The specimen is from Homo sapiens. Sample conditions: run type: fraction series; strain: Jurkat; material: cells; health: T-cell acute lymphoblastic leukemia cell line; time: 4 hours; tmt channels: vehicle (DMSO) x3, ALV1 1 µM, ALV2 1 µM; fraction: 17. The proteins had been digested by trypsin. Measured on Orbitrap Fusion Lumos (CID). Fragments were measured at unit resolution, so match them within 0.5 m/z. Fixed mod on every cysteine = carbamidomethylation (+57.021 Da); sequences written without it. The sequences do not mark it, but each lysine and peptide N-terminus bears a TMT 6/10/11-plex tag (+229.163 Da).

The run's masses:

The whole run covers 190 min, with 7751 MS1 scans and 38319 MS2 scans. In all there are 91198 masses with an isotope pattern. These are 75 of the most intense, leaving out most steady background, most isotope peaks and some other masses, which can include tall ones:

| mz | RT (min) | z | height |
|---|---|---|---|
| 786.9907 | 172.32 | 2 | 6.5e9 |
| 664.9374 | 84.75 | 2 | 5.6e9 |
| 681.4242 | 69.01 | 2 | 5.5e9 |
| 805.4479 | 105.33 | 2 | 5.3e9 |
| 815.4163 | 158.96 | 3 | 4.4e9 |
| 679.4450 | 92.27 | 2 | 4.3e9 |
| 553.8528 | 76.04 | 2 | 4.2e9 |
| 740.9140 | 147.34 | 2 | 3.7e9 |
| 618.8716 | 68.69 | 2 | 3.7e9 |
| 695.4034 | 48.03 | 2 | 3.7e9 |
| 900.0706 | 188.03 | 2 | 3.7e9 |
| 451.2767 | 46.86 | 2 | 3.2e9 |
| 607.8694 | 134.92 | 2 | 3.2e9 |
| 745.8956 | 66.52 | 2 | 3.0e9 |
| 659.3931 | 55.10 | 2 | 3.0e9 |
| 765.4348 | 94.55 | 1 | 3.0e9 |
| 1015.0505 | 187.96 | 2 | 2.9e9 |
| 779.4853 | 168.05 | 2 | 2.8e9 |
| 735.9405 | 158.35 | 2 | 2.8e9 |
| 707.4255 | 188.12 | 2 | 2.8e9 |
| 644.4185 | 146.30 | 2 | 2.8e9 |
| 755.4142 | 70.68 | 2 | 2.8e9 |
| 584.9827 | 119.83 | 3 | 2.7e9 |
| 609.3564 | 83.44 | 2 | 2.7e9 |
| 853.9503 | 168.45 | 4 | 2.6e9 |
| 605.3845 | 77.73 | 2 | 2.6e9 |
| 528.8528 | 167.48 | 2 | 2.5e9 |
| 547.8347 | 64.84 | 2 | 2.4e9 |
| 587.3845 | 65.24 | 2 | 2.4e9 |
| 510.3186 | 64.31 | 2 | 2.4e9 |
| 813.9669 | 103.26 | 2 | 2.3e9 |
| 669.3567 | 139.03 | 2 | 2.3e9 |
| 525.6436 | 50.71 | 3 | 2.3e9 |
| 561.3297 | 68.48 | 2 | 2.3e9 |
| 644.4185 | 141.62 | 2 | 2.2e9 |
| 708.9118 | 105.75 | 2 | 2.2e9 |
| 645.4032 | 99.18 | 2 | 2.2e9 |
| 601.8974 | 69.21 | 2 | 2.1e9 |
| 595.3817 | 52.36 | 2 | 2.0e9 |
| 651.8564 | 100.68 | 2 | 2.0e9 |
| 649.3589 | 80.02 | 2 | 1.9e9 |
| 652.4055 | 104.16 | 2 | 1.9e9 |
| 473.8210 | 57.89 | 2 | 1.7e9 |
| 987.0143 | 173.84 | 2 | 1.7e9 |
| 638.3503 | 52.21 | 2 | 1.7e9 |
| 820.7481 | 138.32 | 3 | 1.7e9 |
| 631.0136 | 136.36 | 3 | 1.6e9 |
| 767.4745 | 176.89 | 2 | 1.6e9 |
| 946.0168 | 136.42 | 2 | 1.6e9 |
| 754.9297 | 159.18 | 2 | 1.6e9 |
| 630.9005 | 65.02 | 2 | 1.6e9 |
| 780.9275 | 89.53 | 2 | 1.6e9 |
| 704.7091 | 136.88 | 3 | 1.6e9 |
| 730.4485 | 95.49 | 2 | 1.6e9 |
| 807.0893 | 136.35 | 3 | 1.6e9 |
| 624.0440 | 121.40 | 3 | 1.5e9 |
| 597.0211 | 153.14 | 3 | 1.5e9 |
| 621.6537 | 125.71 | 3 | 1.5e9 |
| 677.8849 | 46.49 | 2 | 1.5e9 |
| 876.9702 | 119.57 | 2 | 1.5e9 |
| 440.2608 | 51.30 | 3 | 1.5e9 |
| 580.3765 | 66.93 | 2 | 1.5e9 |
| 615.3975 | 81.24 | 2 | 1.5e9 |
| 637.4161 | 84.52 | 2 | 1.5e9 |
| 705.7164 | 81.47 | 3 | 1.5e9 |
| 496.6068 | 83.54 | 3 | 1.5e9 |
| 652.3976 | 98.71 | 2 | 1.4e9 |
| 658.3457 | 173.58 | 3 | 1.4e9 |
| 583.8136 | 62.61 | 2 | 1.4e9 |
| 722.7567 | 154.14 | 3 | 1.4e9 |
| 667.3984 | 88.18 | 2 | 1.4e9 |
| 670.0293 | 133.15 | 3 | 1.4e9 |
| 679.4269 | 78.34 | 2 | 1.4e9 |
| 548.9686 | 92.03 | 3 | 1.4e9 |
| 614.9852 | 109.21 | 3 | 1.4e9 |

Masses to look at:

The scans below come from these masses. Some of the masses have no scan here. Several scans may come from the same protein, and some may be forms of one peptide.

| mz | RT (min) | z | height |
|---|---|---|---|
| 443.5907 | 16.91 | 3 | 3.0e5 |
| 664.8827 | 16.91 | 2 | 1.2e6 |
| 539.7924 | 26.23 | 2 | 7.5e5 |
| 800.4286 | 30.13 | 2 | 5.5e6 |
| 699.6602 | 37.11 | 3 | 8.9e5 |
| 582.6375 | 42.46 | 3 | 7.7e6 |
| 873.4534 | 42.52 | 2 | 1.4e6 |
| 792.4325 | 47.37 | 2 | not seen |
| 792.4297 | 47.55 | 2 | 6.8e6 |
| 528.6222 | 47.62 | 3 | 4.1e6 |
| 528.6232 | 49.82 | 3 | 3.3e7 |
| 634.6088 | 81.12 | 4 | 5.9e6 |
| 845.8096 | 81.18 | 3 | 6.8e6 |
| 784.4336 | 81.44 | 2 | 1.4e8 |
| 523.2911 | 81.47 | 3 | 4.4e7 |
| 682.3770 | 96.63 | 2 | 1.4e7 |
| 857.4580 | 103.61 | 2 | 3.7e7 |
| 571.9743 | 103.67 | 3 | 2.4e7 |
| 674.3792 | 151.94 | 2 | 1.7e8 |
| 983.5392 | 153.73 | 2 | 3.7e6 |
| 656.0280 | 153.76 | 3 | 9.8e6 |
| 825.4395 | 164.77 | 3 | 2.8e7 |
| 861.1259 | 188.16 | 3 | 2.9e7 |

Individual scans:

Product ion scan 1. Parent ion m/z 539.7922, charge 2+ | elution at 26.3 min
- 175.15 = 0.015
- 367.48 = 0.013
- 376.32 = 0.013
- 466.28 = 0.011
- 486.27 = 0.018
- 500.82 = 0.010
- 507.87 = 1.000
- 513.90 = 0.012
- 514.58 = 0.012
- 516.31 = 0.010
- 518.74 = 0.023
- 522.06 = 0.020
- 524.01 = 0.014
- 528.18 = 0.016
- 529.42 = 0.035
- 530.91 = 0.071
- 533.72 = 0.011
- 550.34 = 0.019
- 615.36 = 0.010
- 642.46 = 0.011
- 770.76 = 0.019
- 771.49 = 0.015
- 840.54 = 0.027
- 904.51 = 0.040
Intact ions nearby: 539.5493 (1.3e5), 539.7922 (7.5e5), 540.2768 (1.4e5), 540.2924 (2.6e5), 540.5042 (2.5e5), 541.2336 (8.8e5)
Fragment annotation:
175.15	y1
529.42	b3
642.46	b4
904.51	b6
771.49	b5-H2O
530.91	prec-H2O++
Potential peptides:
1. AVELM[Oxidation]DR | very likely, 90%
Source protein: Cytoskeleton-associated protein 5 (CKAP5, Q14008)

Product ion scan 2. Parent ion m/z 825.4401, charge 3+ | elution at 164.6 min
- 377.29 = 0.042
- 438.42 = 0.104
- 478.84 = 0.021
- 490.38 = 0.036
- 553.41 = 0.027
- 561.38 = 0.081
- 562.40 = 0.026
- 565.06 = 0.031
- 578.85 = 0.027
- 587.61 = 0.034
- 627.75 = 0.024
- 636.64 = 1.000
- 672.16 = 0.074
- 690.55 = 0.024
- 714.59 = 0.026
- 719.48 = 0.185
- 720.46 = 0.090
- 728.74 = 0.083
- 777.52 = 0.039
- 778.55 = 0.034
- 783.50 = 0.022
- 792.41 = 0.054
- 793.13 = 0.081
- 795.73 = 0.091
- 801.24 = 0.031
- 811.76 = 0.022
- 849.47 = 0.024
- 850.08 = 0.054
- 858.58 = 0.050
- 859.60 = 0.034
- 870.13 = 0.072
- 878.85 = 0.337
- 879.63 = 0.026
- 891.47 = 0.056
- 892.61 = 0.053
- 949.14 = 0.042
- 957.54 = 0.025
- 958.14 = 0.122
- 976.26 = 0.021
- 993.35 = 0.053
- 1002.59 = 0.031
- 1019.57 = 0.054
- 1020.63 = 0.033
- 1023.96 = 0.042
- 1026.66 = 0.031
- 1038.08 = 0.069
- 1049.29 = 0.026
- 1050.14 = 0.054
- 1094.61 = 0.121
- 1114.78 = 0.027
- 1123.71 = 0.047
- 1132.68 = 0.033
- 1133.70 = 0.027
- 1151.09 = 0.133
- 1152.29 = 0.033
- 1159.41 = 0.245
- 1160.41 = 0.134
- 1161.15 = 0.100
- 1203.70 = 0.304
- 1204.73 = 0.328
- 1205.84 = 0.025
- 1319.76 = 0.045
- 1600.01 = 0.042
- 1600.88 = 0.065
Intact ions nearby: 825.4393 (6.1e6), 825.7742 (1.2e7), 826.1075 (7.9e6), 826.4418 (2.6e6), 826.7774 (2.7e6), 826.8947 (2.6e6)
Fragment annotation:
561.38	y4
690.55	y5
777.52	y6
891.47	y7
1019.57	y8
1132.68	y9
1203.70	y10
1600.01	y14
878.85	y15++
377.29	b1
490.38	b2
719.48	b4
438.42	b5++
636.64	b9++
672.16	b10++
728.74	b11++
849.47	b13++
957.54	b15++
1151.09	b18++
1002.59	y8-NH3
858.58	b5-NH3
1026.66	b7-NH3
783.50	b12-H2O++
562.40	y4 13C
720.46	b4 13C
859.60	b5-NH3 13C
1020.63	y8 13C
1133.70	y9 13C
Potential peptides:
1. FLNDRPAIDALQNSECLIR | near certain, 99%
Source protein: Centrosome-associated protein 350 (CEP350, Q5VT06)

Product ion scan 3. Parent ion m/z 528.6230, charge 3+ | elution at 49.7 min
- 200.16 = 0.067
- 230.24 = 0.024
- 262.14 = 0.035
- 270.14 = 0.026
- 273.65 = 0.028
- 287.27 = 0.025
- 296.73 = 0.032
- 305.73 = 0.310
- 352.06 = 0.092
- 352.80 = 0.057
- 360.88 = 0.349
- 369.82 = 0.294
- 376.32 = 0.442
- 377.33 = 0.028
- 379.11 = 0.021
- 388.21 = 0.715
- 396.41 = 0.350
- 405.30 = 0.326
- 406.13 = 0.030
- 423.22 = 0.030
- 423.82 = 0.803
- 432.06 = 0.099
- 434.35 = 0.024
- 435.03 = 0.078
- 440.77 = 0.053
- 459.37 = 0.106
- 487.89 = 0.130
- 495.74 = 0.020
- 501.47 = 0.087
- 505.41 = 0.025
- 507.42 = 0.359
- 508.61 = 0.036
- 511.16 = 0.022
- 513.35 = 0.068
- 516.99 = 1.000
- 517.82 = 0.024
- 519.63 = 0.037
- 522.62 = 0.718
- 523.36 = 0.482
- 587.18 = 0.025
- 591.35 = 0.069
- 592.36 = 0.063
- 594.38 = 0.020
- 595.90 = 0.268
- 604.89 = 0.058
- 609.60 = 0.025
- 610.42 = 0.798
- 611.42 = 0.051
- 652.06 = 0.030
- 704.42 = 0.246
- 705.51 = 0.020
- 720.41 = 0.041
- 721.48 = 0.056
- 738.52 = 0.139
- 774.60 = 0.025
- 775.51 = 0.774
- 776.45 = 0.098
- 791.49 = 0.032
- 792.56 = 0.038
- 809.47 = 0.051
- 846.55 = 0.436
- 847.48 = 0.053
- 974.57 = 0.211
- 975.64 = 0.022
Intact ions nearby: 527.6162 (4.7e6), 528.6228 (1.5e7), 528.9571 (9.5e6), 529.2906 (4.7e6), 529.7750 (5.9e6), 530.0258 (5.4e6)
Fragment annotation:
376.32	y1
523.36	y2
610.42	y3
305.73	y3++
738.52	y4
369.82	y4++
809.47	y5
405.30	y5++
440.77	y6++
591.35	b3
704.42	b4
775.51	b5
388.21	b5++
846.55	b6
423.82	b6++
974.57	b7
487.89	b7++
604.89	b9++
720.41	y4-H2O
721.48	y4-NH3
791.49	y5-H2O
432.06	y6-H2O++
595.90	b9-H2O++
434.35	a2
377.33	y1 13C
611.42	y3 13C
705.51	b4 13C
776.45	b5 13C
847.48	b6 13C
Potential peptides:
1. TMELAAQSM[Oxidation]K | near certain, 99%
Source protein: Charged multivesicular body protein 4a (CHMP4A, Q9BY43)

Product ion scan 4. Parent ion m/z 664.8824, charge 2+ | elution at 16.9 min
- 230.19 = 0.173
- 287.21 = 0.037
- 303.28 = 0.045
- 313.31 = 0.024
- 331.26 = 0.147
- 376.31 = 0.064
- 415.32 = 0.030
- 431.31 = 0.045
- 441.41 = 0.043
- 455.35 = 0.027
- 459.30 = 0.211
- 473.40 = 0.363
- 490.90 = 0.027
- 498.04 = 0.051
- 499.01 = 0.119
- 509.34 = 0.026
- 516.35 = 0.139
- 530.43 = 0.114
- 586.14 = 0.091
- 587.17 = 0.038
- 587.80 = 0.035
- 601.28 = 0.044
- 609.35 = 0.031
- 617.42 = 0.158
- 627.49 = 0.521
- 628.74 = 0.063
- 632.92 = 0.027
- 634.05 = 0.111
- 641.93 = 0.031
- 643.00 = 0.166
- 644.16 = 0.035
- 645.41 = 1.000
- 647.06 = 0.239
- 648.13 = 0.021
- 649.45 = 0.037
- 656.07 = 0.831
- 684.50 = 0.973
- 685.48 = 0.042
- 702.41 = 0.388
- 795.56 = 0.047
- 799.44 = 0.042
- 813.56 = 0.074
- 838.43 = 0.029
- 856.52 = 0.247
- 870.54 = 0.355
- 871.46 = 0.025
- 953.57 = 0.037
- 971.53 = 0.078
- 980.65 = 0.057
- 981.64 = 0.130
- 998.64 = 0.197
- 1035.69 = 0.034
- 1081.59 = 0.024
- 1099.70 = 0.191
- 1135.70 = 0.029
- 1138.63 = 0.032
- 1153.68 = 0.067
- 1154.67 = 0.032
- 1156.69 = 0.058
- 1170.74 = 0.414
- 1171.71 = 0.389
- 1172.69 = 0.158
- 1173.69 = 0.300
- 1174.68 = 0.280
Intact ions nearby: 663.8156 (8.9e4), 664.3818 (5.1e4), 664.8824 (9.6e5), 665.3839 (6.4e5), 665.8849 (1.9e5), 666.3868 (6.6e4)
Fragment annotation:
376.31	y1
473.40	y2
530.43	y3
627.49	y4
684.50	y5
813.56	y6
870.54	y7
998.64	y8
331.26	b1
459.30	b2
516.35	b3
645.41	b4
702.41	b5
799.44	b6
856.52	b7
953.57	b8
455.35	y2-H2O
795.56	y6-H2O
980.65	y8-H2O
981.64	y8-NH3
441.41	b2-H2O
838.43	b7-H2O
303.28	a1
431.31	a2
617.42	a4
656.07	prec-H2O++
871.46	y7 13C
Potential peptides:
1. TQGEGPGPK | near certain, 99%
Source protein: E3 ubiquitin-protein ligase ZNF598 (ZNF598, Q86UK7)

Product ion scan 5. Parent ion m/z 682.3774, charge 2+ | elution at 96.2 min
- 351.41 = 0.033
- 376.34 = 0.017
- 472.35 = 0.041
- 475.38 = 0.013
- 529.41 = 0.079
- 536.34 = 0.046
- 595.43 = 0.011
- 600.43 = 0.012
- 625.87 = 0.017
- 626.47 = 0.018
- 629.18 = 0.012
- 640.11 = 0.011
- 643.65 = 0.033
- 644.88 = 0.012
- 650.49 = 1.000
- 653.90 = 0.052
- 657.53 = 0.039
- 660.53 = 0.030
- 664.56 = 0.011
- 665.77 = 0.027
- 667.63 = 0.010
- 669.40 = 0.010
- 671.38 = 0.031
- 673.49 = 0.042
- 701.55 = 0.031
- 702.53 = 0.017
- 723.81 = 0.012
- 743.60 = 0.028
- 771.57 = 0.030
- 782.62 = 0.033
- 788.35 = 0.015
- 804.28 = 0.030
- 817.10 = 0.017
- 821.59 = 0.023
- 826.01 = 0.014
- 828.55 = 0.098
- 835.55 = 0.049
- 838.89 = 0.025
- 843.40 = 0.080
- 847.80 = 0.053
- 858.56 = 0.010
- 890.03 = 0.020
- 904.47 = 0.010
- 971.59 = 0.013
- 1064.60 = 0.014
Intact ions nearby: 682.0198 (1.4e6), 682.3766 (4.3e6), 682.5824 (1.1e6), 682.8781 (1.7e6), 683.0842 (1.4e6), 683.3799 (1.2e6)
Fragment annotation:
536.34	y4
835.55	y7
529.41	b3
828.55	b6
673.49	prec-H2O++
Potential peptides:
1. ALDLADM[Oxidation]ITR | very likely, 90%
Source protein: DNA ligase 3 (LIG3, P49916)

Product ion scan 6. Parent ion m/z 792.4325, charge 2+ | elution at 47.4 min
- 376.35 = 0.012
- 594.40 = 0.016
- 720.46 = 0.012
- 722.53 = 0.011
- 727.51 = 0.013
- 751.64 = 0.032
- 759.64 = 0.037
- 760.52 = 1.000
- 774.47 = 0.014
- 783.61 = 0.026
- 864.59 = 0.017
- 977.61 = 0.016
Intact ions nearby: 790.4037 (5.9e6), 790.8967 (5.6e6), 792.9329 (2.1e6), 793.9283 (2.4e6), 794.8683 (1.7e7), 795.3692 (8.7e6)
Fragment annotation:
376.35	y1
594.40	y3
722.53	y4
720.46	b4
783.61	prec-H2O++
Potential peptides:
1. TM[Oxidation]ELAAQSMK | very likely, 90%
Source protein: Charged multivesicular body protein 4a (CHMP4A, Q9BY43)

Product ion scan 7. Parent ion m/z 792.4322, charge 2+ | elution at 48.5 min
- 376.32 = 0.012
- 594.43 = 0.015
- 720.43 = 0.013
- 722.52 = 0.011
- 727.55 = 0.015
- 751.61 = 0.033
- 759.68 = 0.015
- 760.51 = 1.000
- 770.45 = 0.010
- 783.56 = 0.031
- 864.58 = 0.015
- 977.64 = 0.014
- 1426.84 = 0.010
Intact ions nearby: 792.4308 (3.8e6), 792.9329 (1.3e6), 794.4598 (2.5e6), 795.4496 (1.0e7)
Same precursor as scan 6. The peaks in common include scan 6's b4, y1, y3 and y4.
Fragment annotation:
376.32	y1
594.43	y3
722.52	y4
864.58	y6
977.64	y7
720.43	b4
783.56	prec-H2O++
Potential peptides:
1. TM[Oxidation]ELAAQSMK | very likely, 90%
Source protein: Charged multivesicular body protein 4a (CHMP4A, Q9BY43)

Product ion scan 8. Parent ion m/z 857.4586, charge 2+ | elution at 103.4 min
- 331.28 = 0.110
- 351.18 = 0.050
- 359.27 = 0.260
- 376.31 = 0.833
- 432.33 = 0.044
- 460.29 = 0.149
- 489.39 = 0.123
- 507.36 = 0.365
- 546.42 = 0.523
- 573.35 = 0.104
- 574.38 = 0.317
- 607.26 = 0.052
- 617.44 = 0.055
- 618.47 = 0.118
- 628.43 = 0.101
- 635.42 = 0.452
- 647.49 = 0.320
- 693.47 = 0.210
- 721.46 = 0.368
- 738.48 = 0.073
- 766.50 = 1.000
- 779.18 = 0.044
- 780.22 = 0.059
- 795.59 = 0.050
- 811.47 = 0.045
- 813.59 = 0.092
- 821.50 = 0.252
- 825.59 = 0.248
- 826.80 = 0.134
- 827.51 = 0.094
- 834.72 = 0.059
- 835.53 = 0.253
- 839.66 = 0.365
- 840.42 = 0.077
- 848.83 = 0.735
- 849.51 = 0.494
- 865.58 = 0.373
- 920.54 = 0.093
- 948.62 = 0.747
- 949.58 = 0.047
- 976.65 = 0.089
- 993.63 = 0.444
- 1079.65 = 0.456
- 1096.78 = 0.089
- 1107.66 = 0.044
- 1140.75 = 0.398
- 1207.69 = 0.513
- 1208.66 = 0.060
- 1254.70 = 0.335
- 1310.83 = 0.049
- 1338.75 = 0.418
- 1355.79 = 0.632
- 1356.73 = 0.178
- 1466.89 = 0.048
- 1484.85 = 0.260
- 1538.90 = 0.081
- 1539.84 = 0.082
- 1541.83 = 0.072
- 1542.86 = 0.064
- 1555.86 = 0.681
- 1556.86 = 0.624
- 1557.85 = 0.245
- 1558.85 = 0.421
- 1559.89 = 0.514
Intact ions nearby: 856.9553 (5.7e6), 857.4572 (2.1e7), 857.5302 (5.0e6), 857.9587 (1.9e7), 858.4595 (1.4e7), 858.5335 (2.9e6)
Fragment annotation:
376.31	y1
507.36	y2
635.42	y3
766.50	y4
865.58	y5
993.63	y6
1140.75	y7
1254.70	y8
1355.79	y9
359.27	b1
460.29	b2
574.38	b3
721.46	b4
849.51	b5
948.62	b6
1079.65	b7
1207.69	b8
1338.75	b9
489.39	y2-H2O
617.44	y3-H2O
618.47	y3-NH3
976.65	y6-NH3
331.28	a1
432.33	a2
546.42	a3
693.47	a4
821.50	a5
920.54	a6
1310.83	a9
848.83	prec-H2O++
949.58	b6 13C
1208.66	b8 13C
1356.73	y9 13C
Potential peptides:
1. ETNFQVMQMK | near certain, 99%
Source protein: Cytoskeleton-associated protein 5 (CKAP5, Q14008)

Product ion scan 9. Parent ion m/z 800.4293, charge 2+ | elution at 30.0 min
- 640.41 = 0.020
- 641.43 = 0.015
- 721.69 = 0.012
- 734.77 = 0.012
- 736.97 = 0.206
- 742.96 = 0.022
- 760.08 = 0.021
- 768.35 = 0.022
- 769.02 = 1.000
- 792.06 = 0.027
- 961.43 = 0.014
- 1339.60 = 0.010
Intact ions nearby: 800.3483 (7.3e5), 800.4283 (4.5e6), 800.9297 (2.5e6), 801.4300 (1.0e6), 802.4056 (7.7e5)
Fragment annotation: no ion series assigned
Potential peptides:
1. TM[Oxidation]ELAAQSM[Oxidation]K | toss-up, 60%
Source protein: Charged multivesicular body protein 4a (CHMP4A, Q9BY43), if the peptide is right

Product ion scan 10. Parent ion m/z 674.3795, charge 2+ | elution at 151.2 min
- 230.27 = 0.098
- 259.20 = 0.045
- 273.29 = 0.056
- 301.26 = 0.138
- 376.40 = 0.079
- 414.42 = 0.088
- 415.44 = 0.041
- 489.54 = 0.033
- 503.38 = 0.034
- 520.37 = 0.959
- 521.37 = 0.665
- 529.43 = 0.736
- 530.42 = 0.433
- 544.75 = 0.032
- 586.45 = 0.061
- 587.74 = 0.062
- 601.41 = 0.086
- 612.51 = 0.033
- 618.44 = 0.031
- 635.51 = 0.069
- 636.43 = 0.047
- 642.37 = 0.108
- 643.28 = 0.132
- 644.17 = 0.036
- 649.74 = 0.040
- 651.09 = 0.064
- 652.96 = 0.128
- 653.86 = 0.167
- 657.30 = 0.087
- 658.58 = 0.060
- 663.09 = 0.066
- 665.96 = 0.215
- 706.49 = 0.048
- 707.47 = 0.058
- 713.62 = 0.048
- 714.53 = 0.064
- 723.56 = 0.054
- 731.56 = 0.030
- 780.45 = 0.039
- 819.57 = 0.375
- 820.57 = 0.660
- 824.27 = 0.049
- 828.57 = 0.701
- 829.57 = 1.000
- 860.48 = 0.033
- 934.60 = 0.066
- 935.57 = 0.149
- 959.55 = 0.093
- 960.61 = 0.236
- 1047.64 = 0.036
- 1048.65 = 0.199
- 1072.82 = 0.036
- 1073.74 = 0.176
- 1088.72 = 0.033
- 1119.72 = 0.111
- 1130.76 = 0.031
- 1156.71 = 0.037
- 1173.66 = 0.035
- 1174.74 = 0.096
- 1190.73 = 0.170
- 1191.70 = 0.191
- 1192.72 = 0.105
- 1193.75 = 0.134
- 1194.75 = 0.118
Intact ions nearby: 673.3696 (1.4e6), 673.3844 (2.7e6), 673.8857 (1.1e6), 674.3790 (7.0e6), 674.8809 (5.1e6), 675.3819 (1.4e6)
Relative to scan 5, the neutral mass is about 16.00 Da lighter. Shared peaks include scan 5's b3 and b6. Shifted by that mass: that scan's y4 to 520.37, y7 to 819.57.
Fragment annotation:
520.37	y4
635.51	y5
706.49	y6
819.57	y7
934.60	y8
1047.64	y9
301.26	b1
414.42	b2
529.43	b3
642.37	b4
713.62	b5
828.57	b6
959.55	b7
1072.82	b8
1173.66	b9
259.20	y2-NH3
503.38	y4-NH3
618.44	y5-NH3
1156.71	b9-NH3
273.29	a1
Potential peptides:
1. ALDLADMITR | near certain, 99%
Source protein: DNA ligase 3 (LIG3, P49916)

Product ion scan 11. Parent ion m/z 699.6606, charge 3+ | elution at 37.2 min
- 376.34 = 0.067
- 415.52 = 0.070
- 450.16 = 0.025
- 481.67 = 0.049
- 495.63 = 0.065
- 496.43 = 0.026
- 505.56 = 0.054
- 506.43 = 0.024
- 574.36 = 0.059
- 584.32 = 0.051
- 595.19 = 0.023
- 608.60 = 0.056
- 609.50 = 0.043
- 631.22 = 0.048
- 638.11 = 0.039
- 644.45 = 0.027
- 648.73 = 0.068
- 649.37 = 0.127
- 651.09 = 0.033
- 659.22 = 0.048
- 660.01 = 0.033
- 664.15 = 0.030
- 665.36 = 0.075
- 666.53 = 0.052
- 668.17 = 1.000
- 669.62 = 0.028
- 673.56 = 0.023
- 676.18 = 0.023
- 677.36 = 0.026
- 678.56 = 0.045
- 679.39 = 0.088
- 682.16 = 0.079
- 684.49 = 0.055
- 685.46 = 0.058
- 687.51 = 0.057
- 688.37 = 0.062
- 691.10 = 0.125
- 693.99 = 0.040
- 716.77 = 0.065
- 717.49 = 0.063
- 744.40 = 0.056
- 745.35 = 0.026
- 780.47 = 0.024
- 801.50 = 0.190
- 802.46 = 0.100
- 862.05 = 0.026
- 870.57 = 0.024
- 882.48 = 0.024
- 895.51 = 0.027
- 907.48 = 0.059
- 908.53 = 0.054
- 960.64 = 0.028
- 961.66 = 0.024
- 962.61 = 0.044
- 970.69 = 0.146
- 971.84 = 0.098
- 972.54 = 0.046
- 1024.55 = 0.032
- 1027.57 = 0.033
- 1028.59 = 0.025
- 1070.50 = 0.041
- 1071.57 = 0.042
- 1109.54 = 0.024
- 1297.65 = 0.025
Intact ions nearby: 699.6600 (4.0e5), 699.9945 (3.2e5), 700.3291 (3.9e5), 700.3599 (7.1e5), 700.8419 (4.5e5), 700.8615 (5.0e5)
Fragment annotation:
584.32	y5
744.40	y6
907.48	y7
1070.50	y8
574.36	b4
687.51	b5
801.50	b6
1027.57	b8
677.36	b10++
668.17	b10-H2O++
745.35	y6 13C
802.46	b6 13C
1028.59	b8 13C
Potential peptides:
1. SGEALNPEYYCGSQHR | very likely, 90%
Source protein: KICSTOR complex protein SZT2 (SZT2, Q5T011)

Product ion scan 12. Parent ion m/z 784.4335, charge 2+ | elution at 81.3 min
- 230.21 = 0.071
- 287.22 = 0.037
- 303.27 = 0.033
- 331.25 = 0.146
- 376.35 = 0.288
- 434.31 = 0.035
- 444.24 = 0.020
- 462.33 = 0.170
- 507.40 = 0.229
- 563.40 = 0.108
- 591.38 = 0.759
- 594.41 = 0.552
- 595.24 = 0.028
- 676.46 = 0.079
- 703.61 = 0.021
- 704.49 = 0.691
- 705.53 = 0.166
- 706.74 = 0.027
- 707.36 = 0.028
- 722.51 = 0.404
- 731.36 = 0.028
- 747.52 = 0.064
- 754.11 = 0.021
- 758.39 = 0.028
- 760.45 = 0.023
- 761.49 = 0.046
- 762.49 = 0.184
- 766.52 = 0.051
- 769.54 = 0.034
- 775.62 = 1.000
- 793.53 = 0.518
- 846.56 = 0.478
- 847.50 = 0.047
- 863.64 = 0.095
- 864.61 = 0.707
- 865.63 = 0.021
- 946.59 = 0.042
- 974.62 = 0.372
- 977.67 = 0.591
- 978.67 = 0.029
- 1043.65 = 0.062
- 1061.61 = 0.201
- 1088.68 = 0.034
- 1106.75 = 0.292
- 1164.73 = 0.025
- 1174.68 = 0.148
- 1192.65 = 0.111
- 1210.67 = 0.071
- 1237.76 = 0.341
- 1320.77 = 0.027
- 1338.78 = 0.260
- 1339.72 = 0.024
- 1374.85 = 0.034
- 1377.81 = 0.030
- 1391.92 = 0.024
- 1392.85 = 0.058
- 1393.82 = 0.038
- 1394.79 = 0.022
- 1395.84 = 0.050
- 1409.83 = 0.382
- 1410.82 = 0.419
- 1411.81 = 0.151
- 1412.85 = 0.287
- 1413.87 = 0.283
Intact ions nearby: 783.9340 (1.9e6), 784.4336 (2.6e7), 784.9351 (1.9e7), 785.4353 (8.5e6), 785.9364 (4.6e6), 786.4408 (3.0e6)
Against scan 3, the neutral mass is about 15.99 Da lighter. Shared peaks include scan 3's b3, b4, b6, b7 and y1. Moved by the same mass: that scan's y2 to 507.40, y3 to 594.41, y4 to 722.51, y5 to 793.53.
Fragment annotation:
376.35	y1
507.40	y2
594.41	y3
722.51	y4
793.53	y5
864.61	y6
977.67	y7
1106.75	y8
1237.76	y9
331.25	b1
462.33	b2
591.38	b3
704.49	b4
846.56	b6
974.62	b7
1061.61	b8
1192.65	b9
1088.68	y8-H2O
444.24	b2-H2O
1043.65	b8-H2O
1174.68	b9-H2O
303.27	a1
434.31	a2
563.40	a3
676.46	a4
747.52	a5
946.59	a7
1164.73	a9
775.62	prec-H2O++
595.24	y3 13C
705.53	b4 13C
865.63	y6 13C
978.67	y7 13C
Potential peptides:
1. TMELAAQSMK | near certain, 99%
Source protein: Charged multivesicular body protein 4a (CHMP4A, Q9BY43)

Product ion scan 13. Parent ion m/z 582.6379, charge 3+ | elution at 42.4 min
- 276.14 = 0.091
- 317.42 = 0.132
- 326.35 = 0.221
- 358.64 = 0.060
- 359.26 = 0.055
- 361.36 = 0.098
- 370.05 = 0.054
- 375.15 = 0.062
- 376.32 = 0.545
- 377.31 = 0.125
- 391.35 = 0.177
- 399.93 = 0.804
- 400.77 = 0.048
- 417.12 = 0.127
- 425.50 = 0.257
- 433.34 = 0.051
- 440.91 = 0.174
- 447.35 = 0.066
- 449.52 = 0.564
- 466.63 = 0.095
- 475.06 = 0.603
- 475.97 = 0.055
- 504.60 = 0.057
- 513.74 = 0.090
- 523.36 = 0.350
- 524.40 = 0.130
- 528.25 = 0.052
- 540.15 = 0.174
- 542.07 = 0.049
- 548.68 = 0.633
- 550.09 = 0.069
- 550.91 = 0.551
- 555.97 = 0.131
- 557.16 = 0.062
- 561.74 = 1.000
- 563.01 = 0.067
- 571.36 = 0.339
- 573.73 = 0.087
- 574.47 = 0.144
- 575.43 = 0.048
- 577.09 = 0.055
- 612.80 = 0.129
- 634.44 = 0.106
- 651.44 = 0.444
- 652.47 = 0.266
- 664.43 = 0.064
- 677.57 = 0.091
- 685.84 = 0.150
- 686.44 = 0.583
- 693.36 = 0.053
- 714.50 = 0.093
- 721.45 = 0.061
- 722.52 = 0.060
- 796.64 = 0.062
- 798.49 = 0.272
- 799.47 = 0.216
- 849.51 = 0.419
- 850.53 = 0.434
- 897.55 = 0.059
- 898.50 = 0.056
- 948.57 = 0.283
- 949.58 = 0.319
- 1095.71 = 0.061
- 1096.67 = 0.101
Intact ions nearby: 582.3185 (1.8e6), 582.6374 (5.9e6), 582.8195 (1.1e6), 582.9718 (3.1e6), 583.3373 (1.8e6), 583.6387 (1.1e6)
Relative to scan 8, this peptide measures about 31.99 Da heavier. Recurring here: scan 8's b1, b3, b4, b5, b6 and y1. Shifted by that mass: that scan's y4 to 798.49, y5 to 897.55.
Fragment annotation:
376.32	y1
523.36	y2
651.44	y3
326.35	y3++
798.49	y4
399.93	y4++
897.55	y5
449.52	y5++
513.74	y6++
359.26	b1
574.47	b3
721.45	b4
361.36	b4++
849.51	b5
425.50	b5++
948.57	b6
475.06	b6++
1095.71	b7
548.68	b7++
612.80	b8++
685.84	b9++
634.44	y3-NH3
377.31	y1 13C
524.40	y2 13C
575.43	b3 13C
Potential peptides:
1. ETNFQVM[Oxidation]QM[Oxidation]K | near certain, 99%
Source protein: Cytoskeleton-associated protein 5 (CKAP5, Q14008)

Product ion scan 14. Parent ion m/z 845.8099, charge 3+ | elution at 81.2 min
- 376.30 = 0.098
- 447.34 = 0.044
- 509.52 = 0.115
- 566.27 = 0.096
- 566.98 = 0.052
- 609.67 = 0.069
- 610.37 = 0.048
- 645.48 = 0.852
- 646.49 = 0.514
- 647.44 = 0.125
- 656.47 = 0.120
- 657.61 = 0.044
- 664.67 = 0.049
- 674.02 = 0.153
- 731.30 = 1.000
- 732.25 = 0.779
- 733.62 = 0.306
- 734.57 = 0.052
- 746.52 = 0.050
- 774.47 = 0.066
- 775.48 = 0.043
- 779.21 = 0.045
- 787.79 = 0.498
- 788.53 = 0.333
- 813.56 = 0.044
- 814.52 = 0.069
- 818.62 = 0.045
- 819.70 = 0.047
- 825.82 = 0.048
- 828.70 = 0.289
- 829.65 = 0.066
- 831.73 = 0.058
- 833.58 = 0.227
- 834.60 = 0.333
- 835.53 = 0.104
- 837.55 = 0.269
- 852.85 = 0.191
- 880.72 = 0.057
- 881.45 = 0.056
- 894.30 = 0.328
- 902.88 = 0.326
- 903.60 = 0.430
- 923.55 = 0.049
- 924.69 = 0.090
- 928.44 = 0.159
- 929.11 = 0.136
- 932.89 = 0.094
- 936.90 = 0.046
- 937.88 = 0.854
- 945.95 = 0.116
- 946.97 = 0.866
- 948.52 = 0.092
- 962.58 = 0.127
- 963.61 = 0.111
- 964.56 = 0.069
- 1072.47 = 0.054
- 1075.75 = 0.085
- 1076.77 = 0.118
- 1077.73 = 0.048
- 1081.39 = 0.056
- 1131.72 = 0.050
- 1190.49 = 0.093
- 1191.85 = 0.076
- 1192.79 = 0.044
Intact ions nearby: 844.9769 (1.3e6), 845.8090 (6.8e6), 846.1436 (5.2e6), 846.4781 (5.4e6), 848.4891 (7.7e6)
Fragment annotation:
376.30	y1
447.34	y2
645.48	y4
833.58	y6
962.58	y7
1075.75	y8
1190.49	y9
924.69	y15++
509.52	b5++
566.27	b6++
731.30	b9++
787.79	b10++
902.88	b12++
945.95	b13++
Potential peptides:
1. KTEAELSQDLETSPTAK | near certain, 99%
Source protein: Centrosome-associated protein 350 (CEP350, Q5VT06)

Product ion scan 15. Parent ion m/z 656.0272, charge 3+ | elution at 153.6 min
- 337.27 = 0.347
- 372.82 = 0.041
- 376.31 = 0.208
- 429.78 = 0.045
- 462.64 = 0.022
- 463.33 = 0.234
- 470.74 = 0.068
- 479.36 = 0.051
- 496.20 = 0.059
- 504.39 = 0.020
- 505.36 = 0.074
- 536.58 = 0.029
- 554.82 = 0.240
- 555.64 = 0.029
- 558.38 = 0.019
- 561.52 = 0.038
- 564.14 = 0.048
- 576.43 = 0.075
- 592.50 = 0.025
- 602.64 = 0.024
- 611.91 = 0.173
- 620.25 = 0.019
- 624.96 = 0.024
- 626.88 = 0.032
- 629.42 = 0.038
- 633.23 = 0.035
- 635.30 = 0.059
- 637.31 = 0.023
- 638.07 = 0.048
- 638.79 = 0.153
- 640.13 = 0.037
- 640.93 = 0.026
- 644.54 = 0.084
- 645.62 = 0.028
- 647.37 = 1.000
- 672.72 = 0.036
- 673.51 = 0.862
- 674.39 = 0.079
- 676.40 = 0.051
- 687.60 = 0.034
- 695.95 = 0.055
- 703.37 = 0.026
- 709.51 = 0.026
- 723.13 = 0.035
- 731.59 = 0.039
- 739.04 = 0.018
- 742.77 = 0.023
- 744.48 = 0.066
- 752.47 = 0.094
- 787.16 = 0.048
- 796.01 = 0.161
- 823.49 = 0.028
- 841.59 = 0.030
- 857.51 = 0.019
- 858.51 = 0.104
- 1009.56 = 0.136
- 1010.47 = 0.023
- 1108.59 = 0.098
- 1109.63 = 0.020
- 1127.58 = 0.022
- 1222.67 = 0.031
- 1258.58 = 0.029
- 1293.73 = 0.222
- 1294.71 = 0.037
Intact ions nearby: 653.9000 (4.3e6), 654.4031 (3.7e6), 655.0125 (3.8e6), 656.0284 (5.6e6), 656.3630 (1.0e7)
Fragment annotation:
376.31	y1
463.33	y2
576.43	y3
673.51	y4
337.27	y4++
744.48	y5
372.82	y5++
858.51	y6
429.78	y6++
479.36	y7++
823.49	b5
1009.56	b6
505.36	b6++
1108.59	b7
554.82	b7++
1222.67	b8
611.91	b8++
1293.73	b9
647.37	b9++
695.95	b10++
752.47	b11++
796.01	b12++
638.79	b9-H2O++ or b9-NH3++
674.39	y4 13C
1010.47	b6 13C
1109.63	b7 13C
1294.71	b9 13C
Potential peptides:
1. YLDDSWVNAPISK | near certain, 99%
Source protein: Centrosome-associated protein 350 (CEP350, Q5VT06)

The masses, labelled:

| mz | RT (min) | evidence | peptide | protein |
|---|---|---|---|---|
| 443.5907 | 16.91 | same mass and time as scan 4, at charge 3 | TQGEGPGPK | ZNF598 |
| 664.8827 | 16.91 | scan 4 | TQGEGPGPK | ZNF598 |
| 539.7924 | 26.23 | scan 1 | AVELM[Oxidation]DR | CKAP5 |
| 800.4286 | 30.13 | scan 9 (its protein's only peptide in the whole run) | TM[Oxidation]ELAAQSM[Oxidation]K (uncertain) | CHMP4A, if the peptide is right (rests on one peptide) |
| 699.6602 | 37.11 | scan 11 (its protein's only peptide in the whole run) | SGEALNPEYYCGSQHR | SZT2 (rests on one peptide) |
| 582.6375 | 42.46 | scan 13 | ETNFQVM[Oxidation]QM[Oxidation]K | CKAP5 |
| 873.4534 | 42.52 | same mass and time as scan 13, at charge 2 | ETNFQVM[Oxidation]QM[Oxidation]K | CKAP5 |
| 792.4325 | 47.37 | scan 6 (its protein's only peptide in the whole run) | TM[Oxidation]ELAAQSMK | CHMP4A (rests on one peptide) |
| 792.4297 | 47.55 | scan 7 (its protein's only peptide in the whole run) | TM[Oxidation]ELAAQSMK | CHMP4A (rests on one peptide) |
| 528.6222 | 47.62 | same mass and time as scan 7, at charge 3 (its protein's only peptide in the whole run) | TM[Oxidation]ELAAQSMK | CHMP4A (rests on one peptide) |
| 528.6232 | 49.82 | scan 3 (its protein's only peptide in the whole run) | TMELAAQSM[Oxidation]K | CHMP4A (rests on one peptide) |
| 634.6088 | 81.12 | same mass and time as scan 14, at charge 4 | KTEAELSQDLETSPTAK | CEP350 |
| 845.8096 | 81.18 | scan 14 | KTEAELSQDLETSPTAK | CEP350 |
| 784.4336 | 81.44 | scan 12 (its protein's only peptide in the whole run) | TMELAAQSMK | CHMP4A (rests on one peptide) |
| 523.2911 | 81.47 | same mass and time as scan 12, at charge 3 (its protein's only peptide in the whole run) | TMELAAQSMK | CHMP4A (rests on one peptide) |
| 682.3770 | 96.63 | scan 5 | ALDLADM[Oxidation]ITR | LIG3 |
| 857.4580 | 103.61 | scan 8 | ETNFQVMQMK | CKAP5 |
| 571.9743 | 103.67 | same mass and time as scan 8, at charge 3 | ETNFQVMQMK | CKAP5 |
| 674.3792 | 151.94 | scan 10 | ALDLADMITR | LIG3 |
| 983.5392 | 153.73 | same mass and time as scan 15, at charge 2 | YLDDSWVNAPISK | CEP350 |
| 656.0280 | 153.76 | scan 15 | YLDDSWVNAPISK | CEP350 |
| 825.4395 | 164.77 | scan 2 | FLNDRPAIDALQNSECLIR | CEP350 |
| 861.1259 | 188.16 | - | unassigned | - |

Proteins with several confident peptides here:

- Scans 1, 8 and 13: 2 peptides of Cytoskeleton-associated protein 5 (CKAP5, Q14008). These scans cover residues 626-632 and 652-661 of its 2032 residues.
- Scans 2, 14 and 15: 3 peptides of Centrosome-associated protein 350 (CEP350, Q5VT06). These scans cover residues 82-94, 196-214 and 2103-2119 of its 3117 residues.